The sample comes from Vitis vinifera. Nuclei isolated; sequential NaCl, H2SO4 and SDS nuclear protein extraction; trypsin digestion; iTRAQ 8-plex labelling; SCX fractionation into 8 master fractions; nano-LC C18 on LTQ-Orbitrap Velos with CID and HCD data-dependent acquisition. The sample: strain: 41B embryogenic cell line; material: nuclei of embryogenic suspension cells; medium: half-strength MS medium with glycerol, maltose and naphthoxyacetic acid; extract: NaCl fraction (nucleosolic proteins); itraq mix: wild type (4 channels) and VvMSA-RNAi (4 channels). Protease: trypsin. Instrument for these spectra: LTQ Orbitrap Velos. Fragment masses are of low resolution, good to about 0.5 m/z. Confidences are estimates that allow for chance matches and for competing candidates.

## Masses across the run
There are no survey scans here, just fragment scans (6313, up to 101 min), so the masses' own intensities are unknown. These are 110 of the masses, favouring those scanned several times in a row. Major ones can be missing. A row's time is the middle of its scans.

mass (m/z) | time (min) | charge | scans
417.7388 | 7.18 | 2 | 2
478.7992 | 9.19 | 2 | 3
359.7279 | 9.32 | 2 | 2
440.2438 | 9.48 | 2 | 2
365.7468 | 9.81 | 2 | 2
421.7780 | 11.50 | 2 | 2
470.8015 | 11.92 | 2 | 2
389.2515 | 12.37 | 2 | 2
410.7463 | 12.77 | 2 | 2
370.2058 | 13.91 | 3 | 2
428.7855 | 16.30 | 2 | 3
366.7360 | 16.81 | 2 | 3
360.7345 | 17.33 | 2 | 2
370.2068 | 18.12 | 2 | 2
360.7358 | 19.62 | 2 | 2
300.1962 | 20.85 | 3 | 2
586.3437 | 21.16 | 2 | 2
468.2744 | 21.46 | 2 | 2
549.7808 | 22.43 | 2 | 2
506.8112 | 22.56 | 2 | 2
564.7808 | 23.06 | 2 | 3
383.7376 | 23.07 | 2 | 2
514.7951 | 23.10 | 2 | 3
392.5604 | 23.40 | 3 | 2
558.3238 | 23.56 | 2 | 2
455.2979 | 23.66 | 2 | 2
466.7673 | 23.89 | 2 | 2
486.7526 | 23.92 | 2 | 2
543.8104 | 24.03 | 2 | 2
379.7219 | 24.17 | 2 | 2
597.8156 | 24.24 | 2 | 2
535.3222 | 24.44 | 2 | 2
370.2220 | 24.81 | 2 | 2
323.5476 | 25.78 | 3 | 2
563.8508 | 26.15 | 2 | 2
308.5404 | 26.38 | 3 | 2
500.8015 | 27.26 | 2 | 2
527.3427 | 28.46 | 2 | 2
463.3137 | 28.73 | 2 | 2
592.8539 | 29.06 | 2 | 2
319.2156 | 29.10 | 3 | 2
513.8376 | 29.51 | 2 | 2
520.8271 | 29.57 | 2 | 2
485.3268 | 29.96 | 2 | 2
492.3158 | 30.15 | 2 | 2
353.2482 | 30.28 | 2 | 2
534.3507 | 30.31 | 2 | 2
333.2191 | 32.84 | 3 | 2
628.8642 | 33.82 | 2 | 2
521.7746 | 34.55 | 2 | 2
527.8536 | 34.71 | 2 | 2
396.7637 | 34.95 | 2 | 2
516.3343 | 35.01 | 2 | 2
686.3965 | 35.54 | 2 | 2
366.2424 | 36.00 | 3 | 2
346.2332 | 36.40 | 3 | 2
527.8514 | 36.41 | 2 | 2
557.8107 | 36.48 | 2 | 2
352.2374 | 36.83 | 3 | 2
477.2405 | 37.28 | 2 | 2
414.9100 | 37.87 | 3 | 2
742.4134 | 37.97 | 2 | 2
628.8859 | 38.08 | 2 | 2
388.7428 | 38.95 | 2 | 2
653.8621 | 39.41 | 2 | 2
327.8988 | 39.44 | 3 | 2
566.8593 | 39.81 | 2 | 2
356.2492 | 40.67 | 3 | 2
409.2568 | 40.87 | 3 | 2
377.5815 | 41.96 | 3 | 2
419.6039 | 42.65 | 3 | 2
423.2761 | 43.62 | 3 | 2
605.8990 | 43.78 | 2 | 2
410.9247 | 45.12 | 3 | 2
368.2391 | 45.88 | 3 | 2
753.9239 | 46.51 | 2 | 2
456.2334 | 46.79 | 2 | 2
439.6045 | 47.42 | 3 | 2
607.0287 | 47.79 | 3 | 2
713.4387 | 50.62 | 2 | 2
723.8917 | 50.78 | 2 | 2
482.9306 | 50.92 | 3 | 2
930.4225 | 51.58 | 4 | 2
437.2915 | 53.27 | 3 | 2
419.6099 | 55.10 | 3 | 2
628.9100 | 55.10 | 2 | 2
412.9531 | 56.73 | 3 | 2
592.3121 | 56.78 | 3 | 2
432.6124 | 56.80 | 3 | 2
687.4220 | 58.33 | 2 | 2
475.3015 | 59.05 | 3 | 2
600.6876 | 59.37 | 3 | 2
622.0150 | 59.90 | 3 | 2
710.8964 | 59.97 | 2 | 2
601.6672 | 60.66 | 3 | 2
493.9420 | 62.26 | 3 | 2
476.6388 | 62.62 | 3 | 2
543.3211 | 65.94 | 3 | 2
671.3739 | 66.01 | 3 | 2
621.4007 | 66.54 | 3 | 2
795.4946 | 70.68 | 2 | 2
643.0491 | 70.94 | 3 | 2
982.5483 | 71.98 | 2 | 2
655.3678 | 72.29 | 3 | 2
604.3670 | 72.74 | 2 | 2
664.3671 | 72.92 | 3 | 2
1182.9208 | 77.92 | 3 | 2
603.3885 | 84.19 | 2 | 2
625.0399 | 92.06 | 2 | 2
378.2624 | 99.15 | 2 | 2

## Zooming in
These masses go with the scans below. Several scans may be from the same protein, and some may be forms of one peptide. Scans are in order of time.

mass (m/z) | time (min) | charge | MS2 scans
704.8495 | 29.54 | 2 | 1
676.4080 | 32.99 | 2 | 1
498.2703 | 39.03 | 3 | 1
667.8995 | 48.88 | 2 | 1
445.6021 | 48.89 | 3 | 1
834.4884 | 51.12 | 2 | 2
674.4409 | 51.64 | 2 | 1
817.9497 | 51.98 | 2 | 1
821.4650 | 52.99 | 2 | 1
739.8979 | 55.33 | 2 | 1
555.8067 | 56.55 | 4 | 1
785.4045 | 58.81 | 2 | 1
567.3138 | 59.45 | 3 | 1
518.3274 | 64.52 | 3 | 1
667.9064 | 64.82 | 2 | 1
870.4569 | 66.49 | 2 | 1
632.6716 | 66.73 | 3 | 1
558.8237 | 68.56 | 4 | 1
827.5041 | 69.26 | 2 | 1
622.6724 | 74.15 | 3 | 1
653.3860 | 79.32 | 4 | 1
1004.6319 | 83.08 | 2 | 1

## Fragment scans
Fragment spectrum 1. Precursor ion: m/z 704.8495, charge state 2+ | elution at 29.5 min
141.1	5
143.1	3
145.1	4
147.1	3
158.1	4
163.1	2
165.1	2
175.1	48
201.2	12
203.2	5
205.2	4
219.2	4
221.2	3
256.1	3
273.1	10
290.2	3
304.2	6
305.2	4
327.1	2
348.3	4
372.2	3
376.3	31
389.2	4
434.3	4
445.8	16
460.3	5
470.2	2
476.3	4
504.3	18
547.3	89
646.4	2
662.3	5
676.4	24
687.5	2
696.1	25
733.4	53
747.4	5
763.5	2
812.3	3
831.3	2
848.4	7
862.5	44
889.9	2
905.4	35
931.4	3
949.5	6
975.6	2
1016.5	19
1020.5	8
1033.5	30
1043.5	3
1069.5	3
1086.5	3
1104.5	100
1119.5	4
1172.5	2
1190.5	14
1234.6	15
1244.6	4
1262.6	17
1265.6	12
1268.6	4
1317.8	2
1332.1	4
Ranking:
  (itraq8)-AQGDADSAVDR, probability 99%
Protein: 40S ribosomal protein S21 (VitviT2T_006333, A0ABY9BVY6)
Fragment ions:
158.1,y1-17
175.1,y1
273.1,y2-17
290.2,y2
348.3,a1
372.2,y3-17
376.3,b1
389.2,y3
460.3,y4
476.3,a2
504.3,b2
547.3,y5
662.3,y6
676.4,b4
696.1,p-18^2+
733.4,y7
747.4,b5
831.3,y8-17
848.4,y8
862.5,b6
905.4,y9
931.4,b7-18
949.5,b7
1016.5,y10-17
1020.5,b8
1033.5,y10
1119.5,b9
1234.6,b10

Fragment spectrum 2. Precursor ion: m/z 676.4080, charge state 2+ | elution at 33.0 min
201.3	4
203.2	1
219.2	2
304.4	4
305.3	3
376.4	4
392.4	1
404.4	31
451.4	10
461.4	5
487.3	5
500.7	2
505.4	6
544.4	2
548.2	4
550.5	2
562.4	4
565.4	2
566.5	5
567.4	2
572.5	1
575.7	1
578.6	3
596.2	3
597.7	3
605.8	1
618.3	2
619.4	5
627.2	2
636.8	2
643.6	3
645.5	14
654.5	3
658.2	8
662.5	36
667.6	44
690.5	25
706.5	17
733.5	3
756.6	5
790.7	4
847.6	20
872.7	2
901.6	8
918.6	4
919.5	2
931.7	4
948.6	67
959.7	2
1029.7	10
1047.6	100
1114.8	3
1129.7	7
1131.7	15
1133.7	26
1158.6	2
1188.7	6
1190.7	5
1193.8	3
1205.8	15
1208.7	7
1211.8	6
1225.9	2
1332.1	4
Ranking:
  (itraq8)-VTGGAPNK(itraq8), probability 99%
Protein: 60S ribosomal protein L35 (VitviT2T_019154, A0ABY9D0B7)
Fragment ions:
376.4,a1
404.4,b1
451.4,y1
487.3,b2-18
505.4,b2
544.4,b3-18
562.4,b3
565.4,y2
619.4,b4
645.5,y3-17
662.5,y3
667.6,p-18^2+
690.5,b5
733.5,y4
790.7,y5
847.6,y6
901.6,b7
948.6,y7

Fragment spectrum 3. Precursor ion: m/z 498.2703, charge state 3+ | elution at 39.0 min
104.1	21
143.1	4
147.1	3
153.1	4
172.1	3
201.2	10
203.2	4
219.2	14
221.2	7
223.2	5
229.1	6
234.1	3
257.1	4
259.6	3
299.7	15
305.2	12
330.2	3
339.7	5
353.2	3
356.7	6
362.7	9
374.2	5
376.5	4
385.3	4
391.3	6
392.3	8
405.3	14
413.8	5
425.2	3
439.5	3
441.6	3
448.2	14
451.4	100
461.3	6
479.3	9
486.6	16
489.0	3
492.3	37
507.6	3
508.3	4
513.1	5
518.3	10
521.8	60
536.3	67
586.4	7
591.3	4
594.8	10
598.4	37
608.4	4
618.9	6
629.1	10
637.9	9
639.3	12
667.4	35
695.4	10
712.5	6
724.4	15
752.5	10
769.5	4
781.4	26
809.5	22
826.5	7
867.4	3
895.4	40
Ranking:
  (itraq8)-SSGMGGNFK(itraq8), probability 99%
Protein: RRM domain-containing protein (VitviT2T_009859, A0ABY9C641)
Fragment ions:
104.1,imm M
299.7,y2^2+
356.7,y3^2+
362.7,b5^2+
385.3,y4^2+
391.3,b6^2+
392.3,b1
413.8,y5^2+
448.2,b7^2+
451.4,y1
461.3,b2-18
479.3,b2 or y6^2+
492.3,p-18^3+
518.3,b3-18
521.8,b8^2+
536.3,b3
598.4,y2
667.4,b4
695.4,y3-17
712.5,y3
724.4,b5
752.5,y4-17
769.5,y4
781.4,b6
809.5,y5-17
826.5,y5
895.4,b7

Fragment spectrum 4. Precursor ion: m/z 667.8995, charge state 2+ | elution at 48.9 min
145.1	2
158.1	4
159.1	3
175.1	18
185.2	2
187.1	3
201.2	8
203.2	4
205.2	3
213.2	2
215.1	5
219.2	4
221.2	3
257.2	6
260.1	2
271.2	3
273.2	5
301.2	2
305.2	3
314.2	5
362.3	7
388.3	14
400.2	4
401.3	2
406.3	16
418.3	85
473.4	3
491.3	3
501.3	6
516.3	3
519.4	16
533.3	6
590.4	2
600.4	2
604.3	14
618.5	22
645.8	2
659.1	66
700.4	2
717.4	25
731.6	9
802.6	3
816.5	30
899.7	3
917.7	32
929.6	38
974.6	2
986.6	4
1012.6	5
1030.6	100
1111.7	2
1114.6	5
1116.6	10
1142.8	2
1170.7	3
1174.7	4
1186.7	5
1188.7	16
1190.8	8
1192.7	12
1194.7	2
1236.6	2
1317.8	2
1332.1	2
Ranking:
  (itraq8)-TIVLADGSVR, probability 99%
Protein: XS domain-containing protein (VIT_05s0020g03460, F6HDQ3)
Fragment ions:
158.1,y1-17
175.1,y1
257.2,y2-17
400.2,y4-18
406.3,b1
418.3,y4
491.3,a2
501.3,b2-18
516.3,y5-17
519.4,b2
533.3,y5
590.4,a3
600.4,b3-18
604.3,y6
618.5,b3
659.1,p-18^2+
700.4,y7-17
717.4,y7
731.6,b4
802.6,b5
816.5,y8
899.7,b6-18
917.7,b6
929.6,y9
974.6,b7
1142.8,b9-18

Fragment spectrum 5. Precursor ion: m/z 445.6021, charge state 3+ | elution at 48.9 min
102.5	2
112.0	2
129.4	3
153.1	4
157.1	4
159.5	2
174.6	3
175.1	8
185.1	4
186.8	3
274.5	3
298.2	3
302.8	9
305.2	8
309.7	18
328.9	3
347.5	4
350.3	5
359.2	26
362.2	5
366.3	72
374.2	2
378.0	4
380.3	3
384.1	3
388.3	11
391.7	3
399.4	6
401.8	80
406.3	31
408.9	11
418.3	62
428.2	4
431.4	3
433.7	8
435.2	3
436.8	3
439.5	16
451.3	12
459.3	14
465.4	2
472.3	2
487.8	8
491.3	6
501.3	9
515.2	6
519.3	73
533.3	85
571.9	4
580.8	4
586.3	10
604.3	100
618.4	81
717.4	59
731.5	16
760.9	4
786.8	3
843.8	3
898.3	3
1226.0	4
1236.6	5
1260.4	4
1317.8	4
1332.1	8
Same neutral mass as scan 4, at another charge and at about the same time. Recurring here: scan 4's b2, b3, b4, y1, y4, y5, y6 and y7.
Ranking:
  (itraq8)-TIVLADGSVR, probability 99%
Protein: XS domain-containing protein (VIT_05s0020g03460, F6HDQ3)
Fragment ions:
157.1,y1-18
175.1,y1
302.8,y6^2+
309.7,b3^2+
350.3,y7-18^2+
359.2,y7^2+
366.3,b4^2+
401.8,b5^2+
406.3,b1
408.9,y8^2+
418.3,y4
439.5,p-18^3+
459.3,b6^2+
465.4,y9^2+
487.8,b7^2+
491.3,a2
501.3,b2-18
519.3,b2
533.3,y5
571.9,b9-18^2+
580.8,b9^2+
586.3,y6-18
604.3,y6
618.4,b3
717.4,y7
731.5,b4

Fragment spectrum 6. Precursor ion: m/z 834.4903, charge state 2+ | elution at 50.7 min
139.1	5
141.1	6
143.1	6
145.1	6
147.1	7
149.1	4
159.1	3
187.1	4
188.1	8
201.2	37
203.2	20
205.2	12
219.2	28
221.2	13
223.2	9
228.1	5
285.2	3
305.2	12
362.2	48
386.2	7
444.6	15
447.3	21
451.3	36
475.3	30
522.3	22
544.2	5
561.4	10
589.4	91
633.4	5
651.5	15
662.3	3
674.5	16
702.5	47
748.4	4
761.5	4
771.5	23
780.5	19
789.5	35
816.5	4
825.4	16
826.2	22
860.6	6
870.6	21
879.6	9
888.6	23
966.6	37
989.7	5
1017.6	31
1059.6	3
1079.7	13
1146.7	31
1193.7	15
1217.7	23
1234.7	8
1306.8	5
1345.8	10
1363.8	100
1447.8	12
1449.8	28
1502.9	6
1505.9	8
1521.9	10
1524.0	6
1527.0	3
Ranking:
  (itraq8)-GLNISVEEAK(itraq8), probability 99%
Protein: MORF/ORRM1/DAG-like MORF domain-containing protein (VIT_12s0035g00240, F6HK80)
Fragment ions:
362.2,b1
447.3,a2
451.3,y1
475.3,b2
522.3,y2
561.4,a3
589.4,b3
633.4,y3-18
651.5,y3
674.5,a4
702.5,b4
761.5,a5
771.5,b5-18
780.5,y4
789.5,b5
825.4,p-18^2+
860.6,a6
870.6,b6-18
879.6,y5
888.6,b6
966.6,y6
989.7,a7
1017.6,b7
1079.7,y7
1146.7,b8
1193.7,y8
1217.7,b9
1306.8,y9

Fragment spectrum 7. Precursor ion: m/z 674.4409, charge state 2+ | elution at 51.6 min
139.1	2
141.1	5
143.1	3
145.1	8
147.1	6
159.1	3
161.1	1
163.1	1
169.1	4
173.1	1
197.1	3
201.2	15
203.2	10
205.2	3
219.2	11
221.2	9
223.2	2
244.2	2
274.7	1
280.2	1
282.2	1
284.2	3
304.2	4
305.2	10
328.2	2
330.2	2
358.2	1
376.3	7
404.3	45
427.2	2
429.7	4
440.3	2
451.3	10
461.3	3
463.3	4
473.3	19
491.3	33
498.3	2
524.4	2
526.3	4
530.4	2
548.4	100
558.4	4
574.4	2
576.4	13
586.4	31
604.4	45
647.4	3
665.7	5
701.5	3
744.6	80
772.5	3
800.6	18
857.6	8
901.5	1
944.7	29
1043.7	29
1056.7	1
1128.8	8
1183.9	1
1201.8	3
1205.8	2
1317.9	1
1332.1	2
Ranking:
  (itraq8)-VSIPVPK(itraq8), probability 98%
Protein: Protein kinase domain-containing protein (VITISV_042429, A5BYK3)
Fragment ions:
376.3,a1
404.3,b1
451.3,y1
463.3,a2
473.3,b2-18
491.3,b2
530.4,y2-18
548.4,y2
576.4,a3
586.4,b3-18
604.4,b3
647.4,y3
665.7,p-18^2+
701.5,b4
744.6,y4
772.5,a5
800.6,b5
857.6,y5
944.7,y6

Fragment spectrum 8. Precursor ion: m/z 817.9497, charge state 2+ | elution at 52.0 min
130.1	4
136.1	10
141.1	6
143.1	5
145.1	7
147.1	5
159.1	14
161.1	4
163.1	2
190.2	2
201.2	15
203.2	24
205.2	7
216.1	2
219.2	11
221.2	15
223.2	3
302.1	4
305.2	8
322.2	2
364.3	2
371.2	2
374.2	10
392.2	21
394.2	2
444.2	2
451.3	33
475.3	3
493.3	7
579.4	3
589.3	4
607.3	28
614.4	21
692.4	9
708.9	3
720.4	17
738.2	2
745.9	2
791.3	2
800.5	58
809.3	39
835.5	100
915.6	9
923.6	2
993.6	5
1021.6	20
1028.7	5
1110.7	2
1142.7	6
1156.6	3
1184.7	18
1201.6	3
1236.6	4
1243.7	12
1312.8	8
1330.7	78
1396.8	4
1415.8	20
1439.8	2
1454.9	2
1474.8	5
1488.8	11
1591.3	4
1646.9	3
Ranking:
  (itraq8)-STNLDWYK(itraq8), probability 99%
Protein: Tr-type G domain-containing protein (VIT_06s0004g03220, F6GTY8)
Fragment ions:
136.1,imm Y
159.1,imm W
364.3,a1
392.2,b1
451.3,y1
475.3,b2-18
493.3,b2
579.4,a3
589.3,b3-18
607.3,b3
614.4,y2
692.4,a4
720.4,b4
800.5,y3
809.3,p-18^2+
835.5,b5
915.6,y4
993.6,a6
1021.6,b6
1028.7,y5
1142.7,y6
1156.6,a7
1184.7,b7
1243.7,y7

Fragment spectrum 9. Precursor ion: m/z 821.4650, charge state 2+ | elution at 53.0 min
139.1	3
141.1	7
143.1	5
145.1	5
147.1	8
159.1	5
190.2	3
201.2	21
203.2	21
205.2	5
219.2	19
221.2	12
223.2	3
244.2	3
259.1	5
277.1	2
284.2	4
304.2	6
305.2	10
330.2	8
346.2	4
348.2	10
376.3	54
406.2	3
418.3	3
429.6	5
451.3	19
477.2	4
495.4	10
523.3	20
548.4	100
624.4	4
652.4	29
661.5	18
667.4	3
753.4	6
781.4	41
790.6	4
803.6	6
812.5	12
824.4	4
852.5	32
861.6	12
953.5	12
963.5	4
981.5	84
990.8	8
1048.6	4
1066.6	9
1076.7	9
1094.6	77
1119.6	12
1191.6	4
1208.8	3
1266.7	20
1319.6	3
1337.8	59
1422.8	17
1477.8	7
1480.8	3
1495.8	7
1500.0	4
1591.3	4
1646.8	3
Ranking:
  (itraq8)-AFEEAELPK(itraq8), probability 99%
Protein: Protein kinase domain-containing protein (VITISV_042429, A5BYK3)
Fragment ions:
348.2,a1
376.3,b1
451.3,y1
495.4,a2
523.3,b2
548.4,y2
624.4,a3
652.4,b3
661.5,y3
753.4,a4
781.4,b4
790.6,y4
812.5,p-18^2+
824.4,a5
852.5,b5
861.6,y5
953.5,a6
963.5,b6-18
981.5,b6
990.8,y6
1066.6,a7
1076.7,b7-18
1094.6,b7
1119.6,y7
1191.6,b8
1266.7,y8

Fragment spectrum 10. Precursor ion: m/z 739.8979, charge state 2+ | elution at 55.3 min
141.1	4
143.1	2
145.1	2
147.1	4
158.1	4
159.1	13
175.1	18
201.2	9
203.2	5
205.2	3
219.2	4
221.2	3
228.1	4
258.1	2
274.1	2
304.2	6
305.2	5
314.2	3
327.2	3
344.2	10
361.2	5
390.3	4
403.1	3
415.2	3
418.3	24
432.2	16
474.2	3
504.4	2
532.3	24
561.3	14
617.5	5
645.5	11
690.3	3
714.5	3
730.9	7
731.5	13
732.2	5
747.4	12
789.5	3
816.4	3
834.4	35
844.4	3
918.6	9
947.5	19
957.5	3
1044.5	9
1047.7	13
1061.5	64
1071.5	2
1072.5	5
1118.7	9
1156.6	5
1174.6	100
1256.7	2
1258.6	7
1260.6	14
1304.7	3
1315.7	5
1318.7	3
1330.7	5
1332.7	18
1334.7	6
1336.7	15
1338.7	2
Ranking:
  (itraq8)-LNISGEEAWR, probability 99%
Protein: DNA-damage-repair/toleration protein DRT111, chloroplastic (VIT_10s0003g04720, F6HLX4)
Fragment ions:
158.1,y1-17
159.1,imm W
175.1,y1
344.2,y2-17
361.2,y2
390.3,a1
415.2,y3-17
418.3,b1
432.2,y3
474.2,y8^2+
504.4,a2
532.3,b2
561.3,y4
617.5,a3
645.5,b3
690.3,y5
714.5,b4-18
730.9,p-18^2+
747.4,y6
789.5,b5
816.4,y7-18
834.4,y7
918.6,b6
947.5,y8
1044.5,y9-17
1047.7,b7
1061.5,y9
1118.7,b8
1304.7,b9

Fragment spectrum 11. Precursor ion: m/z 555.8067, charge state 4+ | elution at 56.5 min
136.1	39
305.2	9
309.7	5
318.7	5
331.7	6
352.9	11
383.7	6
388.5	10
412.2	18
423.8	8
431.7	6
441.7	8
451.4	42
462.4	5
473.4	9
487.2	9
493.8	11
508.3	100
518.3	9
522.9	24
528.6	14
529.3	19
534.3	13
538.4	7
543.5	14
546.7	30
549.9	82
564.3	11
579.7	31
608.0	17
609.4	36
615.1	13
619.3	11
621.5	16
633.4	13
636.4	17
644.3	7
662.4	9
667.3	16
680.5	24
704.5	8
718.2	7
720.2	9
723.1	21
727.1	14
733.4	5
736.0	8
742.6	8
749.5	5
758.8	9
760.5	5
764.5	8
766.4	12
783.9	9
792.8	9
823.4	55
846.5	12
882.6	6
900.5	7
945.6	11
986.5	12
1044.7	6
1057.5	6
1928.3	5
Ranking:
  (itraq8)-SAAVAASETGSSFLQGK(itraq8) with an M+1 precursor, probability 99%
Protein: GBF-interacting protein 1 (GIP1_1, A0A438JGW5)
Fragment ions:
318.7,y3^2+
352.9,b5^2+
388.5,b6^2+
431.7,b7^2+
451.4,y1
487.2,b8-18^2+
508.3,y2
534.3,b3
546.7,b9^2+
564.3,y8^2+
615.1,y9^2+
633.4,b4
636.4,y3
662.4,b12^2+
704.5,b5
723.1,y11^2+
727.1,b13-18^2+
736.0,b13^2+
749.5,y4
758.8,y12^2+
783.9,b14-18^2+ or b14-17^2+
792.8,b14^2+

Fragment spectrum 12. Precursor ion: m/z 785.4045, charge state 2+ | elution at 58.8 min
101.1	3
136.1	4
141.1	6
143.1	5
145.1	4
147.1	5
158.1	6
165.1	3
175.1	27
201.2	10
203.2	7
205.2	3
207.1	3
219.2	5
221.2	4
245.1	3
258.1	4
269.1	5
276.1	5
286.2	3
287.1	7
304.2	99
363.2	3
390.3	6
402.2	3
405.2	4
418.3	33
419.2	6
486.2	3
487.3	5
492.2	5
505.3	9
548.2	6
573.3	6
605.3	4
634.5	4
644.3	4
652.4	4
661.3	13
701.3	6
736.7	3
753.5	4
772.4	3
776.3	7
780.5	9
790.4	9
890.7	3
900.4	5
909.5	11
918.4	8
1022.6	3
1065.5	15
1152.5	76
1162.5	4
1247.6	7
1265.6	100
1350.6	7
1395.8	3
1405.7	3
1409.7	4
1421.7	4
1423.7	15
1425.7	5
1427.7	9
Ranking:
  (itraq8)-ISFQELEDER, probability 99%
Protein: Uncharacterized protein (CK203_052596, A0A438FVZ3)
Fragment ions:
158.1,y1-17
175.1,y1
286.2,y2-18
287.1,y2-17
304.2,y2
390.3,a1
402.2,y3-17
418.3,b1
419.2,y3
487.3,b2-18
505.3,b2
548.2,y4
634.5,b3-18
644.3,y5-17
652.4,b3
661.3,y5
772.4,y6-18
780.5,b4
790.4,y6
900.4,y7-18
909.5,b5
918.4,y7
1022.6,b6
1065.5,y8
1152.5,y9
1395.8,b9

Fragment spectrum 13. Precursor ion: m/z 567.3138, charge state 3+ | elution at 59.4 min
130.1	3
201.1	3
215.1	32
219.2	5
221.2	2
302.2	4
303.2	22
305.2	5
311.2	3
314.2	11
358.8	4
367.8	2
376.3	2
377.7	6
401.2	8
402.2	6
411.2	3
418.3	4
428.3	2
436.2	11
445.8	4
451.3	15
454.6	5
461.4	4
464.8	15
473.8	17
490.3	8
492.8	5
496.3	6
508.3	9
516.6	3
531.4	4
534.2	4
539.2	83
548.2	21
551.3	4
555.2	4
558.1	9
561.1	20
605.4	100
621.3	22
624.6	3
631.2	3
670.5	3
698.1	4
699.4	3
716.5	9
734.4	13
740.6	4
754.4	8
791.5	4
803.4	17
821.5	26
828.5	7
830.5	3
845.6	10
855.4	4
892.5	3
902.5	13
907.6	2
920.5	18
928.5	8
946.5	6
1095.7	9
Ranking:
  (itraq8)-ANLLETC(mmts)PGK(itraq8), probability 99%
Protein: Osmotin-like protein (OLP1, A0A438G1Q7)
Fragment ions:
303.2,y3^2+
376.3,b1
377.7,y4^2+
428.3,y5^2+
451.3,y1
464.8,b6-18^2+
473.8,b6^2+
490.3,b2
492.8,y6^2+
508.3,y2
539.2,b7-18^2+
548.2,b7^2+
605.4,y3
699.4,b4-17
716.5,b4
754.4,y4
845.6,b5
855.4,y5
928.5,b6-18
946.5,b6
1095.7,b7

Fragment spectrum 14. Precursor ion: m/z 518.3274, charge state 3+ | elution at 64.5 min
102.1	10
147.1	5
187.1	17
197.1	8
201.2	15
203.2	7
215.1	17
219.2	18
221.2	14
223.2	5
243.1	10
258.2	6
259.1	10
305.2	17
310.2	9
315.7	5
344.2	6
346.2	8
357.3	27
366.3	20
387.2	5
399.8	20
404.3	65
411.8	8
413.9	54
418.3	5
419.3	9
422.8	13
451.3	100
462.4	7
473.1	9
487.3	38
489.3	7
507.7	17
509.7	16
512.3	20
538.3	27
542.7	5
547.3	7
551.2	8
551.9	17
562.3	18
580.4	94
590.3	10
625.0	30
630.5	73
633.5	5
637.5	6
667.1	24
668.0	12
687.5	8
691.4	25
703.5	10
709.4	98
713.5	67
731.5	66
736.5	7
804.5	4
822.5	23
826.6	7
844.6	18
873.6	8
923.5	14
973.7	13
Ranking:
  (itraq8)-VLLTLEEK(itraq8), probability 99%
Protein: glutathione transferase (DHAR2_3, A0A438JXR1)
Fragment ions:
357.3,b4-18^2+
366.3,b4^2+
404.3,b1
411.8,y4^2+
413.9,b5-18^2+
422.8,b5^2+
451.3,y1
462.4,y5^2+
487.3,b6^2+
489.3,a2
551.9,b7^2+
562.3,y2-18
580.4,y2
630.5,b3
691.4,y3-18
709.4,y3
713.5,b4-18
731.5,b4
804.5,y4-18
822.5,y4
826.6,b5-18
844.6,b5
923.5,y5
973.7,b6

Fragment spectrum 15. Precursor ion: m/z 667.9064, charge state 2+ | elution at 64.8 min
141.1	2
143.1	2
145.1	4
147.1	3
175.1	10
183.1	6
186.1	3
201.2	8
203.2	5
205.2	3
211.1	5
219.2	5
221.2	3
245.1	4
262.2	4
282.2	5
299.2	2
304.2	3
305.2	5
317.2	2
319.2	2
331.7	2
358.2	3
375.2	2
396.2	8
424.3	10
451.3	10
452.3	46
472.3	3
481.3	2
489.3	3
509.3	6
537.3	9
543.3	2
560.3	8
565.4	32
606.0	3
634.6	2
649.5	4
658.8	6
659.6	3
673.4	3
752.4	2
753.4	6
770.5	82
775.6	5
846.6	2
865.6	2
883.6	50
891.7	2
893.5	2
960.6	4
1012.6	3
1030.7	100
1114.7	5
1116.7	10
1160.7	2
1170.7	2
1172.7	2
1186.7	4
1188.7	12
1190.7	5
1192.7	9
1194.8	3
Ranking:
  (itraq8)-FLPIANISR, probability 99%
Protein: Transcription factor CBF/NF-Y/archaeal histone domain-containing protein (VitviT2T_012222, A0ABY9CD37)
Fragment ions:
175.1,y1
262.2,y2
358.2,y3-17
375.2,y3
424.3,a1
452.3,b1
472.3,y4-17
489.3,y4
537.3,a2
543.3,y5-17
560.3,y5
565.4,b2
634.6,a3
673.4,y6
752.4,y7-18
753.4,y7-17
770.5,y7
775.6,b4
846.6,b5
865.6,y8-18
883.6,y8
960.6,b6
1160.7,b8

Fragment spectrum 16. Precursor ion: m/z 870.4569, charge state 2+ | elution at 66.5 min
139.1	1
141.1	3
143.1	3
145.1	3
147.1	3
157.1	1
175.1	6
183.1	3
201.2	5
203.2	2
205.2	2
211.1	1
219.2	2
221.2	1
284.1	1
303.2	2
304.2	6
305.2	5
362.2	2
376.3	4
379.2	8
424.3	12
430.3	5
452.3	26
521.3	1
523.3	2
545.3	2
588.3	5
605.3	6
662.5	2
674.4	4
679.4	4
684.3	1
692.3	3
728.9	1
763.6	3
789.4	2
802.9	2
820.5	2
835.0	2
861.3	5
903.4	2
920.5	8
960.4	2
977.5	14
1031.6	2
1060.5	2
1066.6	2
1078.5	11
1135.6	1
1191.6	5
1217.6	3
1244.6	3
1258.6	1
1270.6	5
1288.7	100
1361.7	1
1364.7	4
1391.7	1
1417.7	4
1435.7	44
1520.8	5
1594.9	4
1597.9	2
Ranking:
  (itraq8)-FPLTGPMSPEGFR, probability 99%
Protein: XS domain-containing protein (VIT_05s0020g03460, F6HDQ3)
Fragment ions:
157.1,y1-18
175.1,y1
304.2,y2-18
379.2,y3
424.3,a1
452.3,b1
521.3,a2
588.3,y5-17
605.3,y5
662.5,b3
674.4,y6-18
692.3,y6
763.6,b4
820.5,b5
920.5,y8
960.4,y9-17
977.5,y9
1031.6,b7-17
1060.5,y10-18
1078.5,y10
1135.6,b8
1191.6,y11
1270.6,y12-18
1288.7,y12
1361.7,b10

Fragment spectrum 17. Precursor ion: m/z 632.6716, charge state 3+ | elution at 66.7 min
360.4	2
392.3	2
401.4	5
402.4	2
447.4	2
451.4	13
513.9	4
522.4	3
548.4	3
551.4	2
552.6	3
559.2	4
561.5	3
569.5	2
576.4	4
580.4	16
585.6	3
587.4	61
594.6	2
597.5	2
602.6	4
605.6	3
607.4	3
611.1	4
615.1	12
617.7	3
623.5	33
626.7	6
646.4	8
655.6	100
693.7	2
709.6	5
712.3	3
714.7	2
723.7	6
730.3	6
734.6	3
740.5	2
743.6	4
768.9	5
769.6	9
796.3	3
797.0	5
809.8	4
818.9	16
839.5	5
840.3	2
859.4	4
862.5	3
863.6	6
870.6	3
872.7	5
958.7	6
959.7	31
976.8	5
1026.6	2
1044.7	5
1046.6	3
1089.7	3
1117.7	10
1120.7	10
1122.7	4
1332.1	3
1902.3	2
Ranking:
  LFVGGIPWDTTEEK(itraq8), probability 99%
Protein: RRM domain-containing protein (VitviT2T_009859, A0ABY9C641)
Fragment ions:
360.4,b3
451.4,y1
513.9,y6^2+
580.4,y2
587.4,b6
594.6,b11^2+
646.4,y8-18^2+
655.6,y8^2+
709.6,y3
723.7,b13^2+
740.5,y10^2+
768.9,y11^2+
818.9,y12^2+
870.6,b8
1026.6,y6

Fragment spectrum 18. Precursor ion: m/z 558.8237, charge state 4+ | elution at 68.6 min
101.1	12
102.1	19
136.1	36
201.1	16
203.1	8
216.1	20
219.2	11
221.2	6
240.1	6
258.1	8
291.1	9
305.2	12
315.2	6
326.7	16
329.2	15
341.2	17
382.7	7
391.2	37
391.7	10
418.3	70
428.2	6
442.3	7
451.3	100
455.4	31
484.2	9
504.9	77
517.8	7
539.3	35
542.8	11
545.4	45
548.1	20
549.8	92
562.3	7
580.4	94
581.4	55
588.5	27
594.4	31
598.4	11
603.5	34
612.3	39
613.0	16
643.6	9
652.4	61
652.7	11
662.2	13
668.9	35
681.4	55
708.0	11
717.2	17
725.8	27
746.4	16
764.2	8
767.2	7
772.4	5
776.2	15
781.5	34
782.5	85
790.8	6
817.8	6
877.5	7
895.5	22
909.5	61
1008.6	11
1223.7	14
Ranking:
  (itraq8)-LYAEQVSQLLTTEK(itraq8) with an M+1 precursor, probability 99%
Protein: Alpha-taxilin (VitviT2T_019413, A0ABY9D0Z8)
Fragment ions:
136.1,imm Y
291.1,b2^2+ or y2^2+
326.7,b3^2+
341.2,y3^2+
391.7,y4^2+ or b4^2+
418.3,b1
451.3,y1
455.4,b5^2+
504.9,y6^2+ or b6^2+
539.3,b7-18^2+
562.3,y2-18
580.4,y2
603.5,b8-18^2+ or y8-18^2+
612.3,b8^2+ or y8^2+
652.4,b3
662.2,y9^2+
668.9,b9^2+
681.4,y3
725.8,y10^2+ or b10^2+
767.2,b11-18^2+
776.2,b11^2+
781.5,b4
782.5,y4
790.8,y11^2+
877.5,y5-18
895.5,y5
909.5,b5
1008.6,b6 or y6
1223.7,y8 or b8

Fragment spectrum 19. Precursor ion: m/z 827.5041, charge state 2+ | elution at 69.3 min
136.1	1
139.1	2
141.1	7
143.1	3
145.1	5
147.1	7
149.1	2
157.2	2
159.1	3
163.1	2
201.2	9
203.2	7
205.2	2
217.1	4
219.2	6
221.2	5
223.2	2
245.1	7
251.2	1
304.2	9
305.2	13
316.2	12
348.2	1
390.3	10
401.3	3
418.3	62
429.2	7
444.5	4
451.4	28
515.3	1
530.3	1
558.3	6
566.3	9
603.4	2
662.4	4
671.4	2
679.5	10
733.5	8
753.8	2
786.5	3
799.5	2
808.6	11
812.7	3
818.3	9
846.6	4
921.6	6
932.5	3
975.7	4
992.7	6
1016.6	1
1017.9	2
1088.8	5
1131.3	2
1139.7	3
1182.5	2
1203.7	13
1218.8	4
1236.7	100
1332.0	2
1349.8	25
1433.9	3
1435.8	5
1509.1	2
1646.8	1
Ranking:
  (itraq8)-LPFAIEIDK(itraq8), probability 99%
Protein: Signal recognition particle 19 kDa protein (VIT_05s0020g00570, D7T671)
Fragment ions:
390.3,a1
418.3,b1
451.4,y1
566.3,y2
679.5,y3
733.5,b4
808.6,y4
818.3,p-18^2+
846.6,b5
921.6,y5
992.7,y6
1088.8,b7
1139.7,y7
1203.7,b8
1218.8,y8-18
1236.7,y8

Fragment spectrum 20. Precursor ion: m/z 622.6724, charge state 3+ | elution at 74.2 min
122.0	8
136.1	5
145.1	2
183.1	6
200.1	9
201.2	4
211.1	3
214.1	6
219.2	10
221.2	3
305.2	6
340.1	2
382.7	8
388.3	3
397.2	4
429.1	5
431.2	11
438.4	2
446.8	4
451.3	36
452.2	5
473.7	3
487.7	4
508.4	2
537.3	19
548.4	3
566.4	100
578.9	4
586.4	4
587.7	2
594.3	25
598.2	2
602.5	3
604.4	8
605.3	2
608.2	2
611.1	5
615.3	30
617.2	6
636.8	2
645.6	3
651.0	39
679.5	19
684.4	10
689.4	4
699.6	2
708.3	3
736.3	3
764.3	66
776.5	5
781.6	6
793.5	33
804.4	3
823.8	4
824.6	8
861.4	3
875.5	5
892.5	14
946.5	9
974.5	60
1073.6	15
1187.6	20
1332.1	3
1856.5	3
Ranking:
  (itraq8)-FYC(mmts)PIVNIDK(itraq8), probability 99%
Protein: Large ribosomal subunit protein uL15/eL18 domain-containing protein (VitviT2T_026444, A0ABY9DLY1)
Fragment ions:
136.1,imm Y
397.2,y4^2+
431.2,b4^2+
446.8,y5^2+
451.3,y1
487.7,b5^2+
537.3,b6^2+
548.4,y2-18
566.4,y2
594.3,b7^2+
615.3,b2
651.0,b8^2+
679.5,y3
736.3,a3
764.3,b3
776.5,y4-17
793.5,y4
861.4,b4
875.5,y5-17
892.5,y5
946.5,a5
974.5,b5
1073.6,b6
1187.6,b7

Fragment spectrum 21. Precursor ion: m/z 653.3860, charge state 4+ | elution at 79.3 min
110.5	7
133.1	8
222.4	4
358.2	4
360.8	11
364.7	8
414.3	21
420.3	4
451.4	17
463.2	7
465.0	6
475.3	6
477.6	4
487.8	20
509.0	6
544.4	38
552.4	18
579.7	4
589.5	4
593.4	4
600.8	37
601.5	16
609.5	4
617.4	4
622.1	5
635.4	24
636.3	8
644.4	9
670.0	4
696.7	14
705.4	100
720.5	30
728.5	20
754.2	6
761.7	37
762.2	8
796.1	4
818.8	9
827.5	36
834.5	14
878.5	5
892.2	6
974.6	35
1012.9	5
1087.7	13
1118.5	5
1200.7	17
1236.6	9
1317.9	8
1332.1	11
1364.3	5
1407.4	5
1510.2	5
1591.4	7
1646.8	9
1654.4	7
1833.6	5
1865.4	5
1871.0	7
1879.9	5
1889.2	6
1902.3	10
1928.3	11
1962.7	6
Ranking:
  (itraq8)-GLPGVVFILPDSYINPATK(itraq8) with an M+1 precursor, probability 99%
Protein: MORF/ORRM1/DAG-like MORF domain-containing protein (VIT_12s0035g00240, F6HK80)
Fragment ions:
360.8,y4^2+
364.7,b5^2+
414.3,b6^2+
451.4,y1
475.3,b2
487.8,b7^2+
544.4,a3
552.4,y2
600.8,b9^2+
696.7,y10-18^2+
705.4,y10^2+
720.5,y4
728.5,b5
761.7,y11^2+
818.8,y12^2+
827.5,b6
834.5,y5
892.2,y13^2+
974.6,b7
1087.7,b8
1200.7,b9

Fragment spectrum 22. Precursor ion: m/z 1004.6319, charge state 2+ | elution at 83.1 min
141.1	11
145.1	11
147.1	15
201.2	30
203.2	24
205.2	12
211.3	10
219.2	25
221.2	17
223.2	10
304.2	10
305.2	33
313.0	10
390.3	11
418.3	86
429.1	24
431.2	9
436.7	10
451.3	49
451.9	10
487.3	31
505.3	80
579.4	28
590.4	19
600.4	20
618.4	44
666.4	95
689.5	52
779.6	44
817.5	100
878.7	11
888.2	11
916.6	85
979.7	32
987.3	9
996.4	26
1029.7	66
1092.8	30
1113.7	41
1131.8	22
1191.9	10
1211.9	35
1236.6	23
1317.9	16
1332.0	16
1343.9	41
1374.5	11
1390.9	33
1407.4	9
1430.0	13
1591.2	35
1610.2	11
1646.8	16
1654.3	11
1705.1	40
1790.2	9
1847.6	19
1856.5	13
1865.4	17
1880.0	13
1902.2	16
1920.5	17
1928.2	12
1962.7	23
Ranking:
  (itraq8)-LSIAQVLTVISQK(itraq8), probability 99%
Protein: 60S ribosomal protein L35 (VitviT2T_019154, A0ABY9D0B7)
Fragment ions:
390.3,a1
418.3,b1
451.3,y1
487.3,b2-18
505.3,b2
579.4,y2
590.4,a3
600.4,b3-18
618.4,b3
666.4,y3
689.5,b4
779.6,y4
817.5,b5
878.7,y5
916.6,b6
979.7,y6
996.4,p-17^2+
1029.7,b7
1092.8,y7
1113.7,b8-17
1191.9,y8
1211.9,b9-18
1390.9,y10
1430.0,b11
1591.2,y12

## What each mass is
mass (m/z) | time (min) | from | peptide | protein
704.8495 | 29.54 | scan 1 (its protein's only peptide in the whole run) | (itraq8)-AQGDADSAVDR | 40S ribosomal protein S21 (A0ABY9BVY6) (rests on one peptide)
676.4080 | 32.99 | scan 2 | (itraq8)-VTGGAPNK(itraq8) | 60S ribosomal protein L35 (A0ABY9D0B7)
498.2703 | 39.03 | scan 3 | (itraq8)-SSGMGGNFK(itraq8) | RRM domain-containing protein (A0ABY9C641)
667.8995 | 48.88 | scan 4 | (itraq8)-TIVLADGSVR | XS domain-containing protein (F6HDQ3)
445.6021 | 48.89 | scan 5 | (itraq8)-TIVLADGSVR | XS domain-containing protein (F6HDQ3)
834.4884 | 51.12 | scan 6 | (itraq8)-GLNISVEEAK(itraq8) | MORF/ORRM1/DAG-like MORF domain-containing protein (F6HK80)
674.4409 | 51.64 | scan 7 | (itraq8)-VSIPVPK(itraq8) | Protein kinase domain-containing protein (A5BYK3)
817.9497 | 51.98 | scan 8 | (itraq8)-STNLDWYK(itraq8) | Tr-type G domain-containing protein (F6GTY8)
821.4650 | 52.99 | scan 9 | (itraq8)-AFEEAELPK(itraq8) | Protein kinase domain-containing protein (A5BYK3)
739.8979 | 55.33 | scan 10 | (itraq8)-LNISGEEAWR | DNA-damage-repair/toleration protein DRT111, chloroplastic (F6HLX4)
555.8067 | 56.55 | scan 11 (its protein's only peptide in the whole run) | (itraq8)-SAAVAASETGSSFLQGK(itraq8) with an M+1 precursor | GBF-interacting protein 1 (A0A438JGW5) (rests on one peptide)
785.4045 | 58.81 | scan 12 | (itraq8)-ISFQELEDER | Uncharacterized protein (A0A438FVZ3)
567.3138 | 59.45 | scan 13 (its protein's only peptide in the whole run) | (itraq8)-ANLLETC(mmts)PGK(itraq8) | OLP1 (rests on one peptide)
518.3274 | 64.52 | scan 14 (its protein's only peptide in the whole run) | (itraq8)-VLLTLEEK(itraq8) | glutathione transferase (A0A438JXR1) (rests on one peptide)
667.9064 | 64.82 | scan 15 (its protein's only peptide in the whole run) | (itraq8)-FLPIANISR | Transcription factor CBF/NF-Y/archaeal histone domain-containing protein (A0ABY9CD37) (rests on one peptide)
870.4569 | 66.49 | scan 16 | (itraq8)-FPLTGPMSPEGFR | XS domain-containing protein (F6HDQ3)
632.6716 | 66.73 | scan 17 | LFVGGIPWDTTEEK(itraq8) | RRM domain-containing protein (A0ABY9C641)
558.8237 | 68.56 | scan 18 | (itraq8)-LYAEQVSQLLTTEK(itraq8) with an M+1 precursor | Alpha-taxilin (A0ABY9D0Z8)
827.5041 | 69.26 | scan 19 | (itraq8)-LPFAIEIDK(itraq8) | Signal recognition particle 19 kDa protein (D7T671)
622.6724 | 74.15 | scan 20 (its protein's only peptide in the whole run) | (itraq8)-FYC(mmts)PIVNIDK(itraq8) | Large ribosomal subunit protein uL15/eL18 domain-containing protein (A0ABY9DLY1) (rests on one peptide)
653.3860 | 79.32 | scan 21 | (itraq8)-GLPGVVFILPDSYINPATK(itraq8) with an M+1 precursor | MORF/ORRM1/DAG-like MORF domain-containing protein (F6HK80)
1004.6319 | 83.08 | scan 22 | (itraq8)-LSIAQVLTVISQK(itraq8) | 60S ribosomal protein L35 (A0ABY9D0B7)

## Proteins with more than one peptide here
- Scans 2 and 22: 2 peptides of 60S ribosomal protein L35 (VitviT2T_019154, A0ABY9D0B7). These scans cover residues 36-43 and 52-64 of its 123 residues.
- Scans 3 and 17: 2 peptides of RRM domain-containing protein (VitviT2T_009859, A0ABY9C641). These scans cover residues 8-21 and 100-108 of its 441 residues.
- Scans 4, 5 and 16: 2 peptides of XS domain-containing protein (VIT_05s0020g03460, F6HDQ3). These scans cover residues 114-123 and 168-180 of its 582 residues.
- Scans 6 and 21: 2 peptides of MORF/ORRM1/DAG-like MORF domain-containing protein (VIT_12s0035g00240, F6HK80). These scans cover residues 116-125 and 153-171 of its 403 residues.
- Scans 7 and 9: 2 peptides of Protein kinase domain-containing protein (VITISV_042429, A5BYK3). These scans cover residues 94-100 and 185-193 of its 932 residues.